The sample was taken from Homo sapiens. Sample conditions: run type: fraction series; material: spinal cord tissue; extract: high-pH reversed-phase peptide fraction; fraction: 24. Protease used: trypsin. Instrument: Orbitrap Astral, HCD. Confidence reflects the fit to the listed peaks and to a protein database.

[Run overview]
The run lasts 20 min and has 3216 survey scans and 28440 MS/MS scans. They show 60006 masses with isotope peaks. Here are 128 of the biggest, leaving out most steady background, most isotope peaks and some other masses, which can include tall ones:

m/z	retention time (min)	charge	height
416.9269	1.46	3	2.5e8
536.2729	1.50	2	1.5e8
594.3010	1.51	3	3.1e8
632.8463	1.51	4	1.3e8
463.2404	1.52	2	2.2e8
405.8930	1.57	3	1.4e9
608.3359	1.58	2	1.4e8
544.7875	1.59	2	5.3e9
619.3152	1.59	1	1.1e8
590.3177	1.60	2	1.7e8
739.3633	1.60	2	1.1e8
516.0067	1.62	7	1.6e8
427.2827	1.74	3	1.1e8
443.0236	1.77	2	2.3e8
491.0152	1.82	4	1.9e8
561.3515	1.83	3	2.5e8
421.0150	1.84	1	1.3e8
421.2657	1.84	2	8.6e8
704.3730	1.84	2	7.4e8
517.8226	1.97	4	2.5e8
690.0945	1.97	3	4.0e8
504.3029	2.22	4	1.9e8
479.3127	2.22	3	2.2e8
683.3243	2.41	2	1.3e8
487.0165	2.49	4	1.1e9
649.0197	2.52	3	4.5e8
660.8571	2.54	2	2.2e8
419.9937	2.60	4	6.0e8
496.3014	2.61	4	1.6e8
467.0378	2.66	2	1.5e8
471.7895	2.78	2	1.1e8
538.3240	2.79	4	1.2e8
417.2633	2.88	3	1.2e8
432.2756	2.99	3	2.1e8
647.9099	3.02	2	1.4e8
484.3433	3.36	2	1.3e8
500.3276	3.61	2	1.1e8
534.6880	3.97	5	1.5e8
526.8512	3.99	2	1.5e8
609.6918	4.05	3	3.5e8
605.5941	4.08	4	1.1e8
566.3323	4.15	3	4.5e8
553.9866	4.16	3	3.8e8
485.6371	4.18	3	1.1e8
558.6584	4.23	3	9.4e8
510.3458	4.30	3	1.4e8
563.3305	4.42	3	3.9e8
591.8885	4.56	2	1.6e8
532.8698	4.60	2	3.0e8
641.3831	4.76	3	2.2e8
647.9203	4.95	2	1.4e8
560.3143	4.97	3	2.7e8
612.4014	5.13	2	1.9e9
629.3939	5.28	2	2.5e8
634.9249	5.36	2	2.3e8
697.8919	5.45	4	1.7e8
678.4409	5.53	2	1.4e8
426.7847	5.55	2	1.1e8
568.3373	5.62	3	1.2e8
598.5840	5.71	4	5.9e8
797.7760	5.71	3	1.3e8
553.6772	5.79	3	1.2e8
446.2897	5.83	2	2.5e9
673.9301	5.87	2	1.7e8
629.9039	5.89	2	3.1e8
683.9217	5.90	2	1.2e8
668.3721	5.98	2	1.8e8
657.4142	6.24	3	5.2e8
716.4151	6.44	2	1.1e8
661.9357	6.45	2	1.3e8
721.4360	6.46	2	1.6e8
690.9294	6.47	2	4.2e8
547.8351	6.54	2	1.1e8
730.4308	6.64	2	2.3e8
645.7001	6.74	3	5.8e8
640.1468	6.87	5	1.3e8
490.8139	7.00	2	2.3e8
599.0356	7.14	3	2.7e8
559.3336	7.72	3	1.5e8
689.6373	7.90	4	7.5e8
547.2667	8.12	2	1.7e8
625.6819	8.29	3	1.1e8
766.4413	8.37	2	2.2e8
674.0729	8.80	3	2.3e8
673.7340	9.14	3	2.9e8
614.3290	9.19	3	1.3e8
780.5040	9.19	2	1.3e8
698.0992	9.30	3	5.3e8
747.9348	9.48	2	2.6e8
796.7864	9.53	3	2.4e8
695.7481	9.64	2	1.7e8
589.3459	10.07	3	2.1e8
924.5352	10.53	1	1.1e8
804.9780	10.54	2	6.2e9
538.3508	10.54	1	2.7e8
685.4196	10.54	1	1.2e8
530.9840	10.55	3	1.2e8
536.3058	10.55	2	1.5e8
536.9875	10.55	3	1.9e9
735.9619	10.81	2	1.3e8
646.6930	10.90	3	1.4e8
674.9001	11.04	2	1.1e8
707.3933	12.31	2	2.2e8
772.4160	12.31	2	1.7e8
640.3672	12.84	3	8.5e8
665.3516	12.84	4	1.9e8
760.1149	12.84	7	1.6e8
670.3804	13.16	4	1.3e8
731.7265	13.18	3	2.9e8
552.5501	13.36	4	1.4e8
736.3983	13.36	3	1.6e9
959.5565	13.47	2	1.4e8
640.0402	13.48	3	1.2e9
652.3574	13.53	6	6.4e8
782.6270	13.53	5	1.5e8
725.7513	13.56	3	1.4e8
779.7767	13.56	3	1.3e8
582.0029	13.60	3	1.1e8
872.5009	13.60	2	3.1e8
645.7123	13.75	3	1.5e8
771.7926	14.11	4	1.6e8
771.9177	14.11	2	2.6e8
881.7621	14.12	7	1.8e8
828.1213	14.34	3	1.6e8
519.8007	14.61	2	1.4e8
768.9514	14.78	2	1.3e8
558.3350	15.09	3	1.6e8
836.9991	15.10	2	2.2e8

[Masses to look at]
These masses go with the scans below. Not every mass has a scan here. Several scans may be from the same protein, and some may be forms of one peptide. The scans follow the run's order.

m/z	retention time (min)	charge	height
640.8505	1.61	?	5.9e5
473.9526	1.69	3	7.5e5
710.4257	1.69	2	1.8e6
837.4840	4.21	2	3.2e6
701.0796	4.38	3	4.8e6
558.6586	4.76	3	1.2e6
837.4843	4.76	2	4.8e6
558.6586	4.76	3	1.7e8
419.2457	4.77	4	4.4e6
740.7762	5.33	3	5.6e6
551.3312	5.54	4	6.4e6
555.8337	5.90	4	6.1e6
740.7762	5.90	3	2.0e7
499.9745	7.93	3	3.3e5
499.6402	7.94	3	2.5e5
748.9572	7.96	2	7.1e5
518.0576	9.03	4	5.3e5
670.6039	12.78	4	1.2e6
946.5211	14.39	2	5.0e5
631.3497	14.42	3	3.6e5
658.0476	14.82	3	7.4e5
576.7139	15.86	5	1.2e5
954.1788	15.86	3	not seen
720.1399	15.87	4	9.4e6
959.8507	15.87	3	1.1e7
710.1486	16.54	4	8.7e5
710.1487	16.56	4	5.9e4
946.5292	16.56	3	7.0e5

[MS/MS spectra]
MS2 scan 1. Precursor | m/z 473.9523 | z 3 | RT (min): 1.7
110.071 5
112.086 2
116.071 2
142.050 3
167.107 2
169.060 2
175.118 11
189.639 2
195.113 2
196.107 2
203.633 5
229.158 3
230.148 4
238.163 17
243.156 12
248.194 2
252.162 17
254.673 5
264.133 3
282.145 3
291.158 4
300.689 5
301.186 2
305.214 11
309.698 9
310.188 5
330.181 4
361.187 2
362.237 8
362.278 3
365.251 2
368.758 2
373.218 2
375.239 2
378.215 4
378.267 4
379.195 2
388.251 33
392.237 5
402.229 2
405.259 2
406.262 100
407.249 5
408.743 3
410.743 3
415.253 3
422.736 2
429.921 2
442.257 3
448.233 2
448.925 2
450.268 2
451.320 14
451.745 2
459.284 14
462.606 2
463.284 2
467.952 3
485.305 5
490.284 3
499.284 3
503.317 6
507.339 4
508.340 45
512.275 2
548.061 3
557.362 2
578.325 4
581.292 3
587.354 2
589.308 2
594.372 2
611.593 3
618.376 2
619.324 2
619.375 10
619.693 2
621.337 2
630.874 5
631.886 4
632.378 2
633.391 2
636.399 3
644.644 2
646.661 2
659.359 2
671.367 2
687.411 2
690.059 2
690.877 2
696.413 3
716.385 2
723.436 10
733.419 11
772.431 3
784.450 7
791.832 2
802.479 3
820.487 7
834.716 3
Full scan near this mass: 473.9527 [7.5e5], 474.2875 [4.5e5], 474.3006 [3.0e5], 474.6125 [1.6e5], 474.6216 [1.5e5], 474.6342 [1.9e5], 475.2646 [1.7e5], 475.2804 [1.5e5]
Likeliest peptide: (+304.21)-TPPPSQGK(+304.21)
Confidence: 99%
Other contenders: -
Protein: Myelin basic protein (MBP, P02686)
Fragment annotation: y1 (451.32), y2 (508.34), y2^2 (254.67), y3 (636.40), y4 (723.44), y5 (820.49), y5^2 (410.74), b1 (406.26), b2 (503.32), b5 (784.45), y3-17 (619.38), y3-17^2 (310.19), y5-18 (802.48), y5-17^2 (402.23), y6-18^2 (450.27), y7-17^2 (499.28), b2-18 (485.31), a1 (378.27), p-18^3 (467.95), int. PP (195.11), int. PPS-18 (264.13), int. PPS (282.15), int. PPPS (379.20), whole tag (305.21)

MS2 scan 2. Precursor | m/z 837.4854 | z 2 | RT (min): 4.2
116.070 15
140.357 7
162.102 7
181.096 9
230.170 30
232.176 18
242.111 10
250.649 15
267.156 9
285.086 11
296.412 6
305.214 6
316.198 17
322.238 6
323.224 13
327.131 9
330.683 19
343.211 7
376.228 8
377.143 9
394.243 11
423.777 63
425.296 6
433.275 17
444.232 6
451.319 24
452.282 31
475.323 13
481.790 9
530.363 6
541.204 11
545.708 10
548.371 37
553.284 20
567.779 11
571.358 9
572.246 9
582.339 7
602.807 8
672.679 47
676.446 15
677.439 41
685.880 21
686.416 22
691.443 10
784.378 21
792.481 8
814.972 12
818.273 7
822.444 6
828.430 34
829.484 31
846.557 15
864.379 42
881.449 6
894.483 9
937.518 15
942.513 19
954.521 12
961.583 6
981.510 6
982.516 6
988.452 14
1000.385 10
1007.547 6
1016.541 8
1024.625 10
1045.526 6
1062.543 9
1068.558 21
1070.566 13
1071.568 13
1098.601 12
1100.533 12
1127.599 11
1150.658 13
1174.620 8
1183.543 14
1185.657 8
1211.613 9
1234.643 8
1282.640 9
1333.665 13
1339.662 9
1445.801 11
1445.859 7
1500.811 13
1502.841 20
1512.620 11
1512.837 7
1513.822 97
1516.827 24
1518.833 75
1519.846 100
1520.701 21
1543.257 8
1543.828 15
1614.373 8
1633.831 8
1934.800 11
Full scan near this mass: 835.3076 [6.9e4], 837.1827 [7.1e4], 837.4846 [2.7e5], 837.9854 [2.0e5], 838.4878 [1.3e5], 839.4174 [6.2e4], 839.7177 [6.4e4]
Likeliest peptide: (+304.21)-FFGGDR(+14.02)GAPK(+304.21)
Confidence: 40%
Other contenders: -
Protein: Myelin basic protein (MBP, P02686), if the peptide is right
Fragment annotation: y1 (451.32), y2 (548.37), y5 (846.56), y5^2 (423.78), y6 (961.58), b1 (452.28), b5 (828.43), y2-18 (530.36), b6-17 (981.51), a2 (571.36), whole tag (305.21), b6-17 isotope (982.52)

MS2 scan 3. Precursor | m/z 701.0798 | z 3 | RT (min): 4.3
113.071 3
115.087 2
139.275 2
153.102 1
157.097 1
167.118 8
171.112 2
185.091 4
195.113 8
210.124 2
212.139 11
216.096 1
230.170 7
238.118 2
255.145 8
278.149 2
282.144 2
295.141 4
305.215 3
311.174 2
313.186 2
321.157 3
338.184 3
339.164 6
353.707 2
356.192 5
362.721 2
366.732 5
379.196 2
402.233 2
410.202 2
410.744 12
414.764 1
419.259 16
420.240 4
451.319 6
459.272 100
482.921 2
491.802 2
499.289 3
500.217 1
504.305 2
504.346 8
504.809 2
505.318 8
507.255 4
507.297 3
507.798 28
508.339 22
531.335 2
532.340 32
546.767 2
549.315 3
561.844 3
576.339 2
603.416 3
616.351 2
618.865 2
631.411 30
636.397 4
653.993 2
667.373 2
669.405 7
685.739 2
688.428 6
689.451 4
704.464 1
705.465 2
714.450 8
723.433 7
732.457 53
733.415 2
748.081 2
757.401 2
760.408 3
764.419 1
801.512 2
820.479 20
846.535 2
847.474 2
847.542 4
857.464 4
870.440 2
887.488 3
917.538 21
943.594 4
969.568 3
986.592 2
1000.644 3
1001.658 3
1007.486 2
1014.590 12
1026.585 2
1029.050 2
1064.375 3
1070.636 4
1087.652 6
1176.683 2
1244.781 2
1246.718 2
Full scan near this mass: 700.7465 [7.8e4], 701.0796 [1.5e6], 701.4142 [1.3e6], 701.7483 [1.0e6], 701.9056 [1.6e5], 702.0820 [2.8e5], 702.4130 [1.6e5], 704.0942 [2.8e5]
Against scan 1, the neutral mass is about 681.38 Da heavier. Recurring here: scan 1's y1, y2, y3, y4, y5 and y5^2. Moved by the same mass: scan 1's b1 to 1087.65 (b7 here).
Likeliest peptide: (+304.21)-NIVTPR(+0.98)TPPPSQGK(+304.21)
Confidence: 90%
Other contenders: -
Protein: Myelin basic protein (MBP, P02686)
Fragment annotation: y1 (451.32), y2 (508.34), y3 (636.40), y4 (723.43), y5 (820.48), y5^2 (410.74), y6 (917.54), y6^2 (459.27), y7 (1014.59), y7^2 (507.80), b1 (419.26), b2 (532.34), b3 (631.41), b4 (732.46), b6 (986.59), b7 (1087.65), b11^2 (733.42), y4-17^2 (353.71), y5-17^2 (402.23), y7-17^2 (499.29), y8-18^2 (549.32), b4-18 (714.45), b6-17 (969.57), a2 (504.35), a3 (603.42), a4 (704.46), int. PS-28 (157.10), int. PP-28 (167.12), int. PS (185.09), int. PP (195.11), int. SQ (216.10), int. PR(+0.98) (255.15), int. PPS (282.14), int. TPR(+0.98)-18 (338.18), int. TPR(+0.98) (356.19), int. PPPS (379.20), int. PPSQ (410.20), int. PPPSQ (507.26), whole tag (305.22)

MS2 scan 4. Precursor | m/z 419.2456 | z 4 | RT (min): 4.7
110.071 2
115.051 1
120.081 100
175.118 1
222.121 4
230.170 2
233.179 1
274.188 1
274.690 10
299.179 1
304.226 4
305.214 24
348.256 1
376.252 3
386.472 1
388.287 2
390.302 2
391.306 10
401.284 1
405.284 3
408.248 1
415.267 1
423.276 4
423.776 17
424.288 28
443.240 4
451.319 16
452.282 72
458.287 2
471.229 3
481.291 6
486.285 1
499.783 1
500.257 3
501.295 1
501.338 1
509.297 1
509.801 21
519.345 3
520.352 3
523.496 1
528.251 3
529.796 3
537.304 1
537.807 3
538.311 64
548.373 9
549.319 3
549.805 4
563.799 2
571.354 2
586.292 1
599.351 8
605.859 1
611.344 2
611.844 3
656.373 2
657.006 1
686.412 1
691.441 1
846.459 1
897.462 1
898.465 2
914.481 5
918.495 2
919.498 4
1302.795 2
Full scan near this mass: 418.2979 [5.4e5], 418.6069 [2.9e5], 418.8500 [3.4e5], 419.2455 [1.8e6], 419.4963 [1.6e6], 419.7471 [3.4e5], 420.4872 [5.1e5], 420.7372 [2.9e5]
Likeliest peptide: (+304.21)-FFGGDR(+14.02)GAPK(+304.21)
Confidence: 85%
Other contenders: -
Protein: Myelin basic protein (MBP, P02686)
Fragment annotation: y1 (451.32), y2 (548.37), y2^2 (274.69), y5^2 (423.78), y6^2 (481.29), y7^2 (509.80), y8^2 (538.31), y9^2 (611.84), b1 (452.28), b2 (599.35), b3 (656.37), b8^2 (563.80), y5-17^2 (415.27), y8-17^2 (529.80), a1 (424.29), a2 (571.35), int. GG (115.05), imm. F (120.08), whole tag (305.21)

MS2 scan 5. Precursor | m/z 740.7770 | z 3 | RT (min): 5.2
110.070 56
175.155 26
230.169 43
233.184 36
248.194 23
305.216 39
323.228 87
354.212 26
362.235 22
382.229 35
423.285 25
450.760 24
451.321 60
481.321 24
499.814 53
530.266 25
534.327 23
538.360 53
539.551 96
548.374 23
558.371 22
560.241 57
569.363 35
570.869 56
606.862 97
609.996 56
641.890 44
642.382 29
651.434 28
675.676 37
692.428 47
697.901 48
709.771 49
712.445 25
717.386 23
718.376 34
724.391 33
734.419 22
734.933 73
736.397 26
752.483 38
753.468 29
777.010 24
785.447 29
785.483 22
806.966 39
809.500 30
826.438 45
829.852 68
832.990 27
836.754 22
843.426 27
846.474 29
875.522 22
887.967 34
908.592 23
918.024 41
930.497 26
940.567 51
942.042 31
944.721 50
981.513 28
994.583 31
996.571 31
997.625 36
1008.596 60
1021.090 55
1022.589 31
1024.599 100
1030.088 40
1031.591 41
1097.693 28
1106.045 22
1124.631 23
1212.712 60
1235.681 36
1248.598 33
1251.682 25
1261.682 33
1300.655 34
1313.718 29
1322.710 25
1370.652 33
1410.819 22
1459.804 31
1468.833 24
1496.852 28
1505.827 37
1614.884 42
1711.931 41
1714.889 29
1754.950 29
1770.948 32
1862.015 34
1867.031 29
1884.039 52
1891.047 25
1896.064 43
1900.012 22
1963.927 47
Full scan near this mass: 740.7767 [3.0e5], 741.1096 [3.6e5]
Likeliest peptide: (+304.21)-GFK(+304.21)GVDAQGTLSK(+304.21)
Confidence: 99%
Other contenders: -
Protein: Myelin basic protein (MBP, P02686)
Fragment annotation: y1 (451.32), y3 (651.43), y4 (752.48), y5 (809.50), y7 (1008.60), b1 (362.24), b4^2 (499.81), b5 (1097.69), b6 (1212.71), b6^2 (606.86), b7^2 (642.38), b9 (1468.83), b10^2 (785.45), b8-17^2 (697.90), b11-18^2 (832.99)

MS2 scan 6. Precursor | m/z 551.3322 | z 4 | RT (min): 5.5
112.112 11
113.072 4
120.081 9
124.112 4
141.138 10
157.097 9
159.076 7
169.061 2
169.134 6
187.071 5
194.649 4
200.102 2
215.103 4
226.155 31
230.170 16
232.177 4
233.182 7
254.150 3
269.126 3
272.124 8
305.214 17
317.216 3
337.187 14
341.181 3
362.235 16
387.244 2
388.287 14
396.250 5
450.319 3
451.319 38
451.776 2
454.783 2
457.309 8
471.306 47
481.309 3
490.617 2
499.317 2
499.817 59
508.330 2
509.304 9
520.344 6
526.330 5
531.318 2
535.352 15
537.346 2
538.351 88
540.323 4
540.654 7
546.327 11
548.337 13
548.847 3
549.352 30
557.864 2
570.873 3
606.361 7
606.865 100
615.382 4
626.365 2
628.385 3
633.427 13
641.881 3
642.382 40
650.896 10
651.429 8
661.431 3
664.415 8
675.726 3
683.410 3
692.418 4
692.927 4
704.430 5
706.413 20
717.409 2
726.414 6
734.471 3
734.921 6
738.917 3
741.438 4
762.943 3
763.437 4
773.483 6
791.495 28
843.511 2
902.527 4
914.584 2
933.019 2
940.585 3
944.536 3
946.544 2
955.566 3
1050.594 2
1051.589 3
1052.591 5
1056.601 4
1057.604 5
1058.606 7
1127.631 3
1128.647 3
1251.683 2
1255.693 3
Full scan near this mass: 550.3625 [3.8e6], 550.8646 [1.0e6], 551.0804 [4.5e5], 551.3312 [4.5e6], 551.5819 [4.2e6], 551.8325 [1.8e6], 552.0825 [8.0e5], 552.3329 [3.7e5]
Likeliest peptide: no peptide assigned

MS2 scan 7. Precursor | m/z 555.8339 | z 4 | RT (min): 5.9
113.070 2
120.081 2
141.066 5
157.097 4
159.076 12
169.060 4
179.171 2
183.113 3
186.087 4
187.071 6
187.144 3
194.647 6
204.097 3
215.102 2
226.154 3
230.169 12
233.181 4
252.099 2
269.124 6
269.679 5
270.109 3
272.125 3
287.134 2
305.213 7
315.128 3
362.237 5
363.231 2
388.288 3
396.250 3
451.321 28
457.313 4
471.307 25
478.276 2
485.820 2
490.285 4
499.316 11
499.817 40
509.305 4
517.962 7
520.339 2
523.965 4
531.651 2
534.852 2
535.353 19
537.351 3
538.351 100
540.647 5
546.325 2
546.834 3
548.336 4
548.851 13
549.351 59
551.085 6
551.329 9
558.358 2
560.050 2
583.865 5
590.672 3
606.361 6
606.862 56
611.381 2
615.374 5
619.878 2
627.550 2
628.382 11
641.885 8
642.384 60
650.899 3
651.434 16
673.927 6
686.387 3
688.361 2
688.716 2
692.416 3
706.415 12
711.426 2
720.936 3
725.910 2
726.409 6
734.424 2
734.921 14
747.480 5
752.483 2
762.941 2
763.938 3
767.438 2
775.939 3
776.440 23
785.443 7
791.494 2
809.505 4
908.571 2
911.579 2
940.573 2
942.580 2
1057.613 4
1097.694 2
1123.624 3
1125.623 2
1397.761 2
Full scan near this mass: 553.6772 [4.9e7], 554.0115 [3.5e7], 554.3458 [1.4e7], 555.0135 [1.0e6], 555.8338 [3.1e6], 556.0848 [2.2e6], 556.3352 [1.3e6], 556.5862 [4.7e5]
Same neutral mass as scan 5, in a different charge state. Recurring here: scan 5's b5, b6^2, b7^2, b10^2, y1, y3, y4 and y5.
Likeliest peptide: (+304.21)-GFK(+304.21)GVDAQGTLSK(+304.21)
Confidence: 99%
Other contenders: -
Protein: Myelin basic protein (MBP, P02686)
Fragment annotation: y1 (451.32), y2 (538.35), y2^2 (269.68), y3 (651.43), y4 (752.48), y5 (809.51), y8 (1123.62), b1 (362.24), b2 (509.31), b3^2 (471.31), b4^2 (499.82), b5 (1097.69), b5^2 (549.35), b6^2 (606.86), b7^2 (642.38), b8^2 (706.42), b9^2 (734.92), b10^2 (785.44), y2-18 (520.34), y5-18 (791.49), y5-18^2 (396.25), b9-18^2 (725.91), b9-17^2 (726.41), b10-18^2 (776.44), p-18^4 (551.33), int. GT-18 (141.07), int. GV (157.10), int. GT (159.08), int. QG (186.09), int. DA (187.07), int. VD (215.10), int. QGT-18 (269.12), int. GVD (272.13), int. QGT (287.13), int. DAQ (315.13), imm. F (120.08), whole tag (305.21)

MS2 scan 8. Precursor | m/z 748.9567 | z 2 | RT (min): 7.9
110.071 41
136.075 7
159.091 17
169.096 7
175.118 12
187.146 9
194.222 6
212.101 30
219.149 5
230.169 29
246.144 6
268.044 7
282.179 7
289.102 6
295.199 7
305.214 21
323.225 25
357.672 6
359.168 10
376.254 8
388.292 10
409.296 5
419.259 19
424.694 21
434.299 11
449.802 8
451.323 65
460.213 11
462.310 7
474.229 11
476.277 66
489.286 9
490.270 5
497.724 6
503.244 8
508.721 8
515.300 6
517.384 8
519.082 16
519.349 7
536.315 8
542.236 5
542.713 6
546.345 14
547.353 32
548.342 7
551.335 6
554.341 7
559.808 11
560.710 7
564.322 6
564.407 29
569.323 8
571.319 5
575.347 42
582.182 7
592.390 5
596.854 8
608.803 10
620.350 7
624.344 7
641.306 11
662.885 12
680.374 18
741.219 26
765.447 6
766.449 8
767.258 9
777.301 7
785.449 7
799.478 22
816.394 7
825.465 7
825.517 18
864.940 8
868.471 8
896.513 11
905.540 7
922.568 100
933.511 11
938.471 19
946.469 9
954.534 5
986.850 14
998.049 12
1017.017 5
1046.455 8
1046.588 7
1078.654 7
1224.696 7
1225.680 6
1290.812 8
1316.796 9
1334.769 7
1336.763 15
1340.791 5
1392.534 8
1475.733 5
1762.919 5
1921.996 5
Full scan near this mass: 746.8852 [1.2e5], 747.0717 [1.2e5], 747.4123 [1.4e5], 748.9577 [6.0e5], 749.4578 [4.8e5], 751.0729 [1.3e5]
Likeliest peptide: (+304.21)-NGVPNFLK(+304.21)
Confidence: 98%
Other contenders: -
Protein: Phosphatidylcholine transfer protein (PCTP, Q9UKL6)
Fragment annotation: y1 (451.32), y2 (564.41), y4 (825.52), y5 (922.57), y7 (1078.65), b1 (419.26), b2 (476.28), b3 (575.35), b6 (933.51), b7 (1046.59), y1-17 (434.30), y5-17 (905.54), a3 (547.35), whole tag (305.21)

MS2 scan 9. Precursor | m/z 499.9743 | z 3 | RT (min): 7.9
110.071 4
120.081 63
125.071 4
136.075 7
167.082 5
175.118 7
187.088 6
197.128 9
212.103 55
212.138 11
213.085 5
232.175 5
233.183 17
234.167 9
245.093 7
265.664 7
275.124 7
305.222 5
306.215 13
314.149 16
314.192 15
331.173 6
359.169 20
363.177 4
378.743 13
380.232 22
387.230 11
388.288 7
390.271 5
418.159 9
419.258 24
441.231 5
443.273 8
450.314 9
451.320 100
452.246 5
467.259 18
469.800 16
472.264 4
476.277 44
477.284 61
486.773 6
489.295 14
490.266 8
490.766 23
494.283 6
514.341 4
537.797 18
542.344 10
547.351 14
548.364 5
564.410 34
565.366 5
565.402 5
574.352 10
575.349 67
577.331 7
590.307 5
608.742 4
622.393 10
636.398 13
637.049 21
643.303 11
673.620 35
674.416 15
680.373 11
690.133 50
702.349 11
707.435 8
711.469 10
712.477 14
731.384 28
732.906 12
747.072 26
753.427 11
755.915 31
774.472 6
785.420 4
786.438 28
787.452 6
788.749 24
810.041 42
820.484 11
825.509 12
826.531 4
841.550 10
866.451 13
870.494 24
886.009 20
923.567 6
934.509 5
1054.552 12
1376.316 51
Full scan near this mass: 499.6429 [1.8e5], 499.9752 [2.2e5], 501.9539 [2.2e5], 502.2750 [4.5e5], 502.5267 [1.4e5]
Likeliest peptide: (+304.21)-NGVPNFLK(+304.21) isolated at M+1
Confidence: 99%
Other contenders: -
Protein: Phosphatidylcholine transfer protein (PCTP, Q9UKL6)
Fragment annotation: y1 (451.32), y2 (564.41), y3 (711.47), y4 (825.51), b1 (419.26), b2 (476.28), b3 (575.35), b5 (786.44), a3 (547.35), int. PNF (359.17), imm. F (120.08), y3 isotope (712.48)

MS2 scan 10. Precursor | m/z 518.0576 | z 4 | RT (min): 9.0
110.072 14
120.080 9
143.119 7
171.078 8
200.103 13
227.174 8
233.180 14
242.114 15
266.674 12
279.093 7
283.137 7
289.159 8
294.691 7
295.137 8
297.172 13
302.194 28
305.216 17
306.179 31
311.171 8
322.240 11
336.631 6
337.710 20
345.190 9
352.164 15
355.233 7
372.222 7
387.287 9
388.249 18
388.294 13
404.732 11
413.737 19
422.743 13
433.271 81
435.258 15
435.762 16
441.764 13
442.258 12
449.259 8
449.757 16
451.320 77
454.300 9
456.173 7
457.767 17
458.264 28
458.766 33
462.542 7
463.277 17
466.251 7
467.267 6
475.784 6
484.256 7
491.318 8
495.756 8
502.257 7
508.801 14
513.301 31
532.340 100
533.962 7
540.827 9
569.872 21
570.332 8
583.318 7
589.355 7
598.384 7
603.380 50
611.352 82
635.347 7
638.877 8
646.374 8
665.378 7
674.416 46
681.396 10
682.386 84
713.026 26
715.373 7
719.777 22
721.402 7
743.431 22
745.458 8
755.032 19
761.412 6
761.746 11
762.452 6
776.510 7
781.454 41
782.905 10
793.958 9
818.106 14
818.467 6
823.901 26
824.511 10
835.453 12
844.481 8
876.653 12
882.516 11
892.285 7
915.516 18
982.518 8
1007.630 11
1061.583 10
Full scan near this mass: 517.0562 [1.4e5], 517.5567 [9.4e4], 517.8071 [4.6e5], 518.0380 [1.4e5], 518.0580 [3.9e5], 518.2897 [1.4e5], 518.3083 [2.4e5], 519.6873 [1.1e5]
Likeliest peptide: (+304.21)-QVAASTAQLLVAC(+57.02)K(+304.21) isolated at M+1
Confidence: 99%
Other contenders: -
Protein: Talin-1 (TLN1, Q9Y490) (or a close relative)
Fragment annotation: y1 (451.32), y2 (611.35), y2^2 (306.18), y3 (682.39), y4 (781.45), y6 (1007.63), y13^2 (818.47), b1 (433.27), b2 (532.34), b3 (603.38), b4 (674.42), b8 (1061.58), b5-18 (743.43), b6-18 (844.48), b7-18 (915.52), p-18^4 (513.30), int. AQ (200.10), int. LL (227.17), int. QLL (355.23), int. QLLV (454.30), whole tag (305.22)

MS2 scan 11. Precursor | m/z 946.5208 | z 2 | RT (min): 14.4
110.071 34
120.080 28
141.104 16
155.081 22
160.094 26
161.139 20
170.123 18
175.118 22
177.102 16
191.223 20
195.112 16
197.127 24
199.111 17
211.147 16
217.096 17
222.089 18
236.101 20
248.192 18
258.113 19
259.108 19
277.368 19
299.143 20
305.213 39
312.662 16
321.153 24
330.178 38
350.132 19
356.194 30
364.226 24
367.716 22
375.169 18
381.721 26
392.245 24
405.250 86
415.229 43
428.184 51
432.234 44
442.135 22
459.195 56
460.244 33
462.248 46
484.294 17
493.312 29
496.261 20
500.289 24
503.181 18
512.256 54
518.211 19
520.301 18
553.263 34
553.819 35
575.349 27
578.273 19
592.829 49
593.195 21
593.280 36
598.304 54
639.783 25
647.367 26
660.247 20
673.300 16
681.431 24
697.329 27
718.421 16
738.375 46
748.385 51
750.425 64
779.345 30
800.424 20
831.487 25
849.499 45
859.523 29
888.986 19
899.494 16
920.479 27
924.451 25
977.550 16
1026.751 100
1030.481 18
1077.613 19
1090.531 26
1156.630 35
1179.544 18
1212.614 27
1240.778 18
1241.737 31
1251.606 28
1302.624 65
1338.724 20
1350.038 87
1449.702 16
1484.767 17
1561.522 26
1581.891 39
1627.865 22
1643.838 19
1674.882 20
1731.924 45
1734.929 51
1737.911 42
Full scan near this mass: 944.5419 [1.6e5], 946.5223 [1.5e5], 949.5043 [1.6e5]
Likeliest peptide: (+304.21)-SQMVVQQLLEAWR
Confidence: 90%
Other contenders: -
Protein: ATP-binding cassette sub-family C member 3 (ABCC3, O15438)
Fragment annotation: y1 (175.12), y3 (432.23), b1 (392.25), b2 (520.30), b4 (750.43), b5 (849.50), b6 (977.55), b5-18 (831.49), whole tag (305.21)

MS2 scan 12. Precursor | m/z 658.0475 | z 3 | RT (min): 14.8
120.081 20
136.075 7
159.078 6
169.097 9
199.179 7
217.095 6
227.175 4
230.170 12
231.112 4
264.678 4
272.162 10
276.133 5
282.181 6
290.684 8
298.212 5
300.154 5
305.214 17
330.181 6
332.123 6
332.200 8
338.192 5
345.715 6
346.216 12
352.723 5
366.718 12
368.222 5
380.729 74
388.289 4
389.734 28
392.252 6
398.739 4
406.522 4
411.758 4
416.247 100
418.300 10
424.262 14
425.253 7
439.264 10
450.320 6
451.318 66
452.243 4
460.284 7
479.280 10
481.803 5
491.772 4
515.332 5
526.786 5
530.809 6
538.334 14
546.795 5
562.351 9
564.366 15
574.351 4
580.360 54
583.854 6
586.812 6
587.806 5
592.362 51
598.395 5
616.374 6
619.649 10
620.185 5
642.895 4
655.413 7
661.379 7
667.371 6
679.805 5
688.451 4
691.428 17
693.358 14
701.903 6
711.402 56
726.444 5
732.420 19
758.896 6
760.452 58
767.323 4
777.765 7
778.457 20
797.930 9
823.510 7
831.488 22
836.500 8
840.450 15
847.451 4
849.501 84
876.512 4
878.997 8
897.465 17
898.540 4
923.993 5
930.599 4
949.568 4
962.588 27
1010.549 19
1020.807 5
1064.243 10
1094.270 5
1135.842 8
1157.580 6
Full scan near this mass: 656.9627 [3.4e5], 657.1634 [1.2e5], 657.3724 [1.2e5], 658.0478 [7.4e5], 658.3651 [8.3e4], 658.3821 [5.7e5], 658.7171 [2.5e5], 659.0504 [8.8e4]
Likeliest peptide: (+304.21)-SSLVSALLGEMEK(+304.21)
Confidence: 99%
Other contenders: -
Protein: ATP-binding cassette sub-family C member 3 (ABCC3, O15438)
Fragment annotation: y1 (451.32), y2 (580.36), y2^2 (290.68), y3 (711.40), y4 (840.45), y5 (897.47), y6 (1010.55), b1 (392.25), b2 (479.28), b3 (592.36), b4 (691.43), b5 (778.46), b6 (849.50), b7 (962.59), y2-18 (562.35), b3-18 (574.35), b5-18 (760.45), b6-18 (831.49), a3 (564.37), int. SA (159.08), int. LL-28 (199.18), int. LL (227.18), int. SAL (272.16), int. ALL (298.21), int. LGE (300.15), whole tag (305.21)

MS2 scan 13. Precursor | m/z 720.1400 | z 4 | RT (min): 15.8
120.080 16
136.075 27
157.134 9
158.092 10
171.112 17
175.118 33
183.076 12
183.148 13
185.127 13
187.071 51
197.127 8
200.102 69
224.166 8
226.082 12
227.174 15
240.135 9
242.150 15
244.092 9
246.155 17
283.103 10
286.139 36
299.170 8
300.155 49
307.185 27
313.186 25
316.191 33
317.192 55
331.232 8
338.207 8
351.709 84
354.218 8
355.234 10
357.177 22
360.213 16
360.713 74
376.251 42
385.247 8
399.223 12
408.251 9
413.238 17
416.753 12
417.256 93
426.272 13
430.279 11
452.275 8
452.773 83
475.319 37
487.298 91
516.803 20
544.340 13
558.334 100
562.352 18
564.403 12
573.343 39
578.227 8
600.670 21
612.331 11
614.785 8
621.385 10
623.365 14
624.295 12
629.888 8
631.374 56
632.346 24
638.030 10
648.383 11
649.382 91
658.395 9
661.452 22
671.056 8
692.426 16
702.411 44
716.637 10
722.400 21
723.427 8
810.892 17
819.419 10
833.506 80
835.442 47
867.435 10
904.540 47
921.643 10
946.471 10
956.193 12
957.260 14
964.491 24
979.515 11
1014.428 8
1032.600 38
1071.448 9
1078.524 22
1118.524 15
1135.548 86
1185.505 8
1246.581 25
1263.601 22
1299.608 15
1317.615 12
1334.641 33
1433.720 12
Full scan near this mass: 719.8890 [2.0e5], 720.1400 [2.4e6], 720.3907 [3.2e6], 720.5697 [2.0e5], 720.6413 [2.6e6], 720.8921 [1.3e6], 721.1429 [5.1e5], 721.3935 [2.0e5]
Likeliest peptide: (+304.21)-AVSSAIAQLLGEVAQGNENYAGIAAR
Confidence: 99%
Other contenders: -
Protein: Talin-1 (TLN1, Q9Y490)
Fragment annotation: y1 (175.12), y2 (246.16), y3 (317.19), y4 (430.28), y5 (487.30), y6 (558.33), y8 (835.44), y9 (964.49), y10 (1078.52), y11 (1135.55), y12 (1263.60), y13 (1334.64), y14 (1433.72), b1 (376.25), b2 (475.32), b3 (562.35), b4 (649.38), b6 (833.51), b7 (904.54), b8 (1032.60), y1-17 (158.09), y9-18 (946.47), y11-17 (1118.52), y12-17 (1246.58), y13-17 (1317.62), b3-18 (544.34), b4-18 (631.37), b5-18 (702.41), a4 (621.39), int. AI-28 (157.13), int. LG (171.11), int. AI (185.13), int. GE (187.07), int. AQ (200.10), int. NE-18 (226.08), int. LL (227.17), int. QL (242.15), int. NE (244.09), int. GEV (286.14), int. VAQ (299.17), int. LGE (300.16), int. IAQ (313.19), int. QLL (355.23), int. GEVA (357.18), int. LGEV (399.22), int. LLGE (413.24), int. IAQL (426.27), imm. Y (136.08)

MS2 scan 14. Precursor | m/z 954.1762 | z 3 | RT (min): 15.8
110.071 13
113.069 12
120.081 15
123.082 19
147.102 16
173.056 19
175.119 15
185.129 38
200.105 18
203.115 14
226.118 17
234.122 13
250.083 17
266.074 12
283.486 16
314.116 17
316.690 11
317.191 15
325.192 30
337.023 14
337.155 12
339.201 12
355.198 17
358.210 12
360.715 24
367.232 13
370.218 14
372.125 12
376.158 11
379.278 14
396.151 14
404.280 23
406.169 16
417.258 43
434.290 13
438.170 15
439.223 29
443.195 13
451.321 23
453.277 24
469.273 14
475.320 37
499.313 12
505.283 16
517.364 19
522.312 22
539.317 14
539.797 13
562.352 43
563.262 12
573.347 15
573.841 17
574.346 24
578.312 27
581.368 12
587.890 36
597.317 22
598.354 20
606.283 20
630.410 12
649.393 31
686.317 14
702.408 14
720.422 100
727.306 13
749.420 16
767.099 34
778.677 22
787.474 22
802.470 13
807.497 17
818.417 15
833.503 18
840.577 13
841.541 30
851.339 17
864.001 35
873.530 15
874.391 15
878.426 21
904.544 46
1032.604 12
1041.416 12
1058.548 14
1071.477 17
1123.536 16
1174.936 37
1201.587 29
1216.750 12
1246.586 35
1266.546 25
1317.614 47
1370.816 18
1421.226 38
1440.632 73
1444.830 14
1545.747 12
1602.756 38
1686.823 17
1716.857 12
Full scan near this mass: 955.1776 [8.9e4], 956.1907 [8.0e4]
Compared with scan 13, the neutral mass is about 17.02 Da lighter. The peaks in common include that scan's b2, b3, b4, b6, b7, b8, y1 and y3. Moved by the same mass: scan 13's y8 to 818.42, y12 to 1246.59, y13 to 1317.61.
Likeliest peptide: (+304.21)-AVSSAIAQLLGEVAQGNEN(-17.03)YAGIAAR
Confidence: 60%
Other contenders: (+304.21)-AVSSAIAQLLGEVAQGN(-17.03)ENYAGIAAR, probability 5%
The site of the modification is ambiguous.
Protein: Talin-1 (TLN1, Q9Y490), if the peptide is right
Fragment annotation (first sequence): y1 (175.12), y3 (317.19), y8 (818.42), y12 (1246.59), y13 (1317.61), y15 (1545.75), y16 (1602.76), b2 (475.32), b3 (562.35), b4 (649.39), b5 (720.42), b6 (833.50), b7 (904.54), b8 (1032.60), b12 (1444.83), b5-18 (702.41)

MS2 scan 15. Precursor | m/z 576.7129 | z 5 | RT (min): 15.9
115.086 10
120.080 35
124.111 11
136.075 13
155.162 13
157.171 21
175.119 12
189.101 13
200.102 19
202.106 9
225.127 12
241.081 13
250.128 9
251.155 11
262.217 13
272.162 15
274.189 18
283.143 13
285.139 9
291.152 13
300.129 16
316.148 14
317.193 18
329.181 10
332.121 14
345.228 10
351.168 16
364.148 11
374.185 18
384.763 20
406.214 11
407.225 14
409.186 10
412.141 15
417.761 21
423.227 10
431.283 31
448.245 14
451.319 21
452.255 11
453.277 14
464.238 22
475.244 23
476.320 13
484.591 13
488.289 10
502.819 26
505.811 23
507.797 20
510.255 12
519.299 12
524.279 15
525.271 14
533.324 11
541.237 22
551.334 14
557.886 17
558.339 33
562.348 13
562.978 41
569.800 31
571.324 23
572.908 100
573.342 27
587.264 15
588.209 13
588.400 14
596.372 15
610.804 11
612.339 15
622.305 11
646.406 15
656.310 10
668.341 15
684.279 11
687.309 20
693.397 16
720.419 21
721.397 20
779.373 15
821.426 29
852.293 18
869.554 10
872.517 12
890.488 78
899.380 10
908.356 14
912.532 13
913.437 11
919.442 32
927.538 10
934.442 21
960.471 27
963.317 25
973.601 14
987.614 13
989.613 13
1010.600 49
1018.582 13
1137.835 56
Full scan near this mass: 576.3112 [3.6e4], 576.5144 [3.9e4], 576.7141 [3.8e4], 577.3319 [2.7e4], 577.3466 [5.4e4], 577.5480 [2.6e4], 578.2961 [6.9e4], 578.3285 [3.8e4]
Likeliest peptide: (+304.21)-AVSSAIAQLLGEVAQGNENYAGIAAR isolated at M+2
Confidence: 30%
Other contenders: -
Protein: Talin-1 (TLN1, Q9Y490), if the peptide is right
Fragment annotation: y1 (175.12), y3 (317.19), y6 (558.34), y7 (721.40), b3 (562.35), b5 (720.42), p-17^5 (572.91), imm. Y (136.08)

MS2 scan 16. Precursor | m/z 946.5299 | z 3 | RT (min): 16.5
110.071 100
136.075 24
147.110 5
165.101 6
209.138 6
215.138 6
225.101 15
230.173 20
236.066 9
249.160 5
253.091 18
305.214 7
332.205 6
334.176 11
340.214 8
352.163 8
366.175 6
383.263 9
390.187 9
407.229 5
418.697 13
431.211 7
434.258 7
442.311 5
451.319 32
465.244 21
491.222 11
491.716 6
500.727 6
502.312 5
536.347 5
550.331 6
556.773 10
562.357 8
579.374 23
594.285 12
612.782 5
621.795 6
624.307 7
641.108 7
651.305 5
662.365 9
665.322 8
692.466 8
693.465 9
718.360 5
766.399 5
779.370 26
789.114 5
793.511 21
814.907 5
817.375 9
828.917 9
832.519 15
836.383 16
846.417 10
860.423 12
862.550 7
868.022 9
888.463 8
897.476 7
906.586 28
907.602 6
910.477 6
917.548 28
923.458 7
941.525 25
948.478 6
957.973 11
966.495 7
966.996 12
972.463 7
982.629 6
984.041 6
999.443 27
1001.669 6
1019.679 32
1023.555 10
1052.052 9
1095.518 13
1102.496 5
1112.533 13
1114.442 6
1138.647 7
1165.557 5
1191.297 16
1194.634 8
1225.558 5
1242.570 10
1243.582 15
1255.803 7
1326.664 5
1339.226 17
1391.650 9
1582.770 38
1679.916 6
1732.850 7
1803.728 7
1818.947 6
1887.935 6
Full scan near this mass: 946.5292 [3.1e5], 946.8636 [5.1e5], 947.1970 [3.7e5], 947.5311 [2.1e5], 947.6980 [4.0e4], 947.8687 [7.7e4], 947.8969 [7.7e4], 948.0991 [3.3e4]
Likeliest peptide: (+304.21)-EC(+57.02)ANGYLELLDHVLLTLQK(+304.21)
Confidence: 99%
Other contenders: -
Protein: Talin-1 (TLN1, Q9Y490)
Fragment annotation: y1 (451.32), y2 (579.37), y3 (692.47), y4 (793.51), y5 (906.59), y6 (1019.68), y8 (1255.80), b1 (434.26), b2 (594.29), b3 (665.32), b4 (779.37), b5 (836.38), b6 (999.44), b7 (1112.53), b11 (1582.77), b12^2 (860.42), b14^2 (966.50), y2-17 (562.36), y6-18 (1001.67), b7-17 (1095.52), b14-17^2 (957.97), int. LT (215.14), int. DH (253.09), int. GYL (334.18), int. DHV (352.16), int. LDH (366.18), int. LDHV (465.24), imm. H (110.07), imm. Y (136.08), whole tag (305.21), b14^2 isotope (967.00)

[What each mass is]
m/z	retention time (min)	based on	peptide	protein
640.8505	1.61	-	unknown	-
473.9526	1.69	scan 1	(+304.21)-TPPPSQGK(+304.21)	MBP
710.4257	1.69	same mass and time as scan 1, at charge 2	(+304.21)-TPPPSQGK(+304.21)	MBP
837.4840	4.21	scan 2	(+304.21)-FFGGDR(+14.02)GAPK(+304.21) (only a guess)	MBP, if the peptide is right
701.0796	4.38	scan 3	(+304.21)-NIVTPR(+0.98)TPPPSQGK(+304.21)	MBP
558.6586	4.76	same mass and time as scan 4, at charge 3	(+304.21)-FFGGDR(+14.02)GAPK(+304.21)	MBP
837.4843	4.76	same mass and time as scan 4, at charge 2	(+304.21)-FFGGDR(+14.02)GAPK(+304.21)	MBP
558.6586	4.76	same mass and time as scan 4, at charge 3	(+304.21)-FFGGDR(+14.02)GAPK(+304.21)	MBP
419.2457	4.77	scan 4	(+304.21)-FFGGDR(+14.02)GAPK(+304.21)	MBP
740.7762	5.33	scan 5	(+304.21)-GFK(+304.21)GVDAQGTLSK(+304.21)	MBP
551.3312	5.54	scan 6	unknown	-
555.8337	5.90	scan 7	(+304.21)-GFK(+304.21)GVDAQGTLSK(+304.21)	MBP
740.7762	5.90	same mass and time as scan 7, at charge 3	(+304.21)-GFK(+304.21)GVDAQGTLSK(+304.21)	MBP
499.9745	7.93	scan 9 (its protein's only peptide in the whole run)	(+304.21)-NGVPNFLK(+304.21) isolated at M+1	PCTP (rests on one peptide)
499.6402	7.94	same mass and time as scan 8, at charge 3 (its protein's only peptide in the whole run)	(+304.21)-NGVPNFLK(+304.21)	PCTP (rests on one peptide)
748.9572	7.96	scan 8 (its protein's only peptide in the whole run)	(+304.21)-NGVPNFLK(+304.21)	PCTP (rests on one peptide)
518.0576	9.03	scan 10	(+304.21)-QVAASTAQLLVAC(+57.02)K(+304.21) isolated at M+1	TLN1 (or a close relative)
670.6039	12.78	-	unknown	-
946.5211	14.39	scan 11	(+304.21)-SQMVVQQLLEAWR	ABCC3
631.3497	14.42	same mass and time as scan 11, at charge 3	(+304.21)-SQMVVQQLLEAWR	ABCC3
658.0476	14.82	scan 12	(+304.21)-SSLVSALLGEMEK(+304.21)	ABCC3
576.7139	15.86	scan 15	(+304.21)-AVSSAIAQLLGEVAQGNENYAGIAAR isolated at M+2 (only a guess)	TLN1, if the peptide is right
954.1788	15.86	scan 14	(+304.21)-AVSSAIAQLLGEVAQGNEN(-17.03)YAGIAAR (uncertain)	TLN1, if the peptide is right
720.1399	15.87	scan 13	(+304.21)-AVSSAIAQLLGEVAQGNENYAGIAAR	TLN1
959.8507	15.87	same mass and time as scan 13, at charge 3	(+304.21)-AVSSAIAQLLGEVAQGNENYAGIAAR	TLN1
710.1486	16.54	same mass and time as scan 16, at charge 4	(+304.21)-EC(+57.02)ANGYLELLDHVLLTLQK(+304.21)	TLN1
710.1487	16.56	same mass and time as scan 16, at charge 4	(+304.21)-EC(+57.02)ANGYLELLDHVLLTLQK(+304.21)	TLN1
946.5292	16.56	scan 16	(+304.21)-EC(+57.02)ANGYLELLDHVLLTLQK(+304.21)	TLN1

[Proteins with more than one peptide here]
- Scans 1, 3, 4, 5 and 7: 4 peptides of Myelin basic protein (MBP, P02686). These scans cover residues 178-187, 226-239 and 274-286 of its 304 residues. Scan 2 may belong here too.
- Scans 10, 13 and 16: 3 peptides of Talin-1 (TLN1, Q9Y490). These scans cover residues 1097-1122, 2242-2260 and 2430-2443 of its 2541 residues. 1 of the peptides could also come from a close relative. Scans 14 and 15 may belong here too.
- Scans 11 and 12: 2 peptides of ATP-binding cassette sub-family C member 3 (ABCC3, O15438). These scans cover residues 249-261 and 668-680 of its 1527 residues.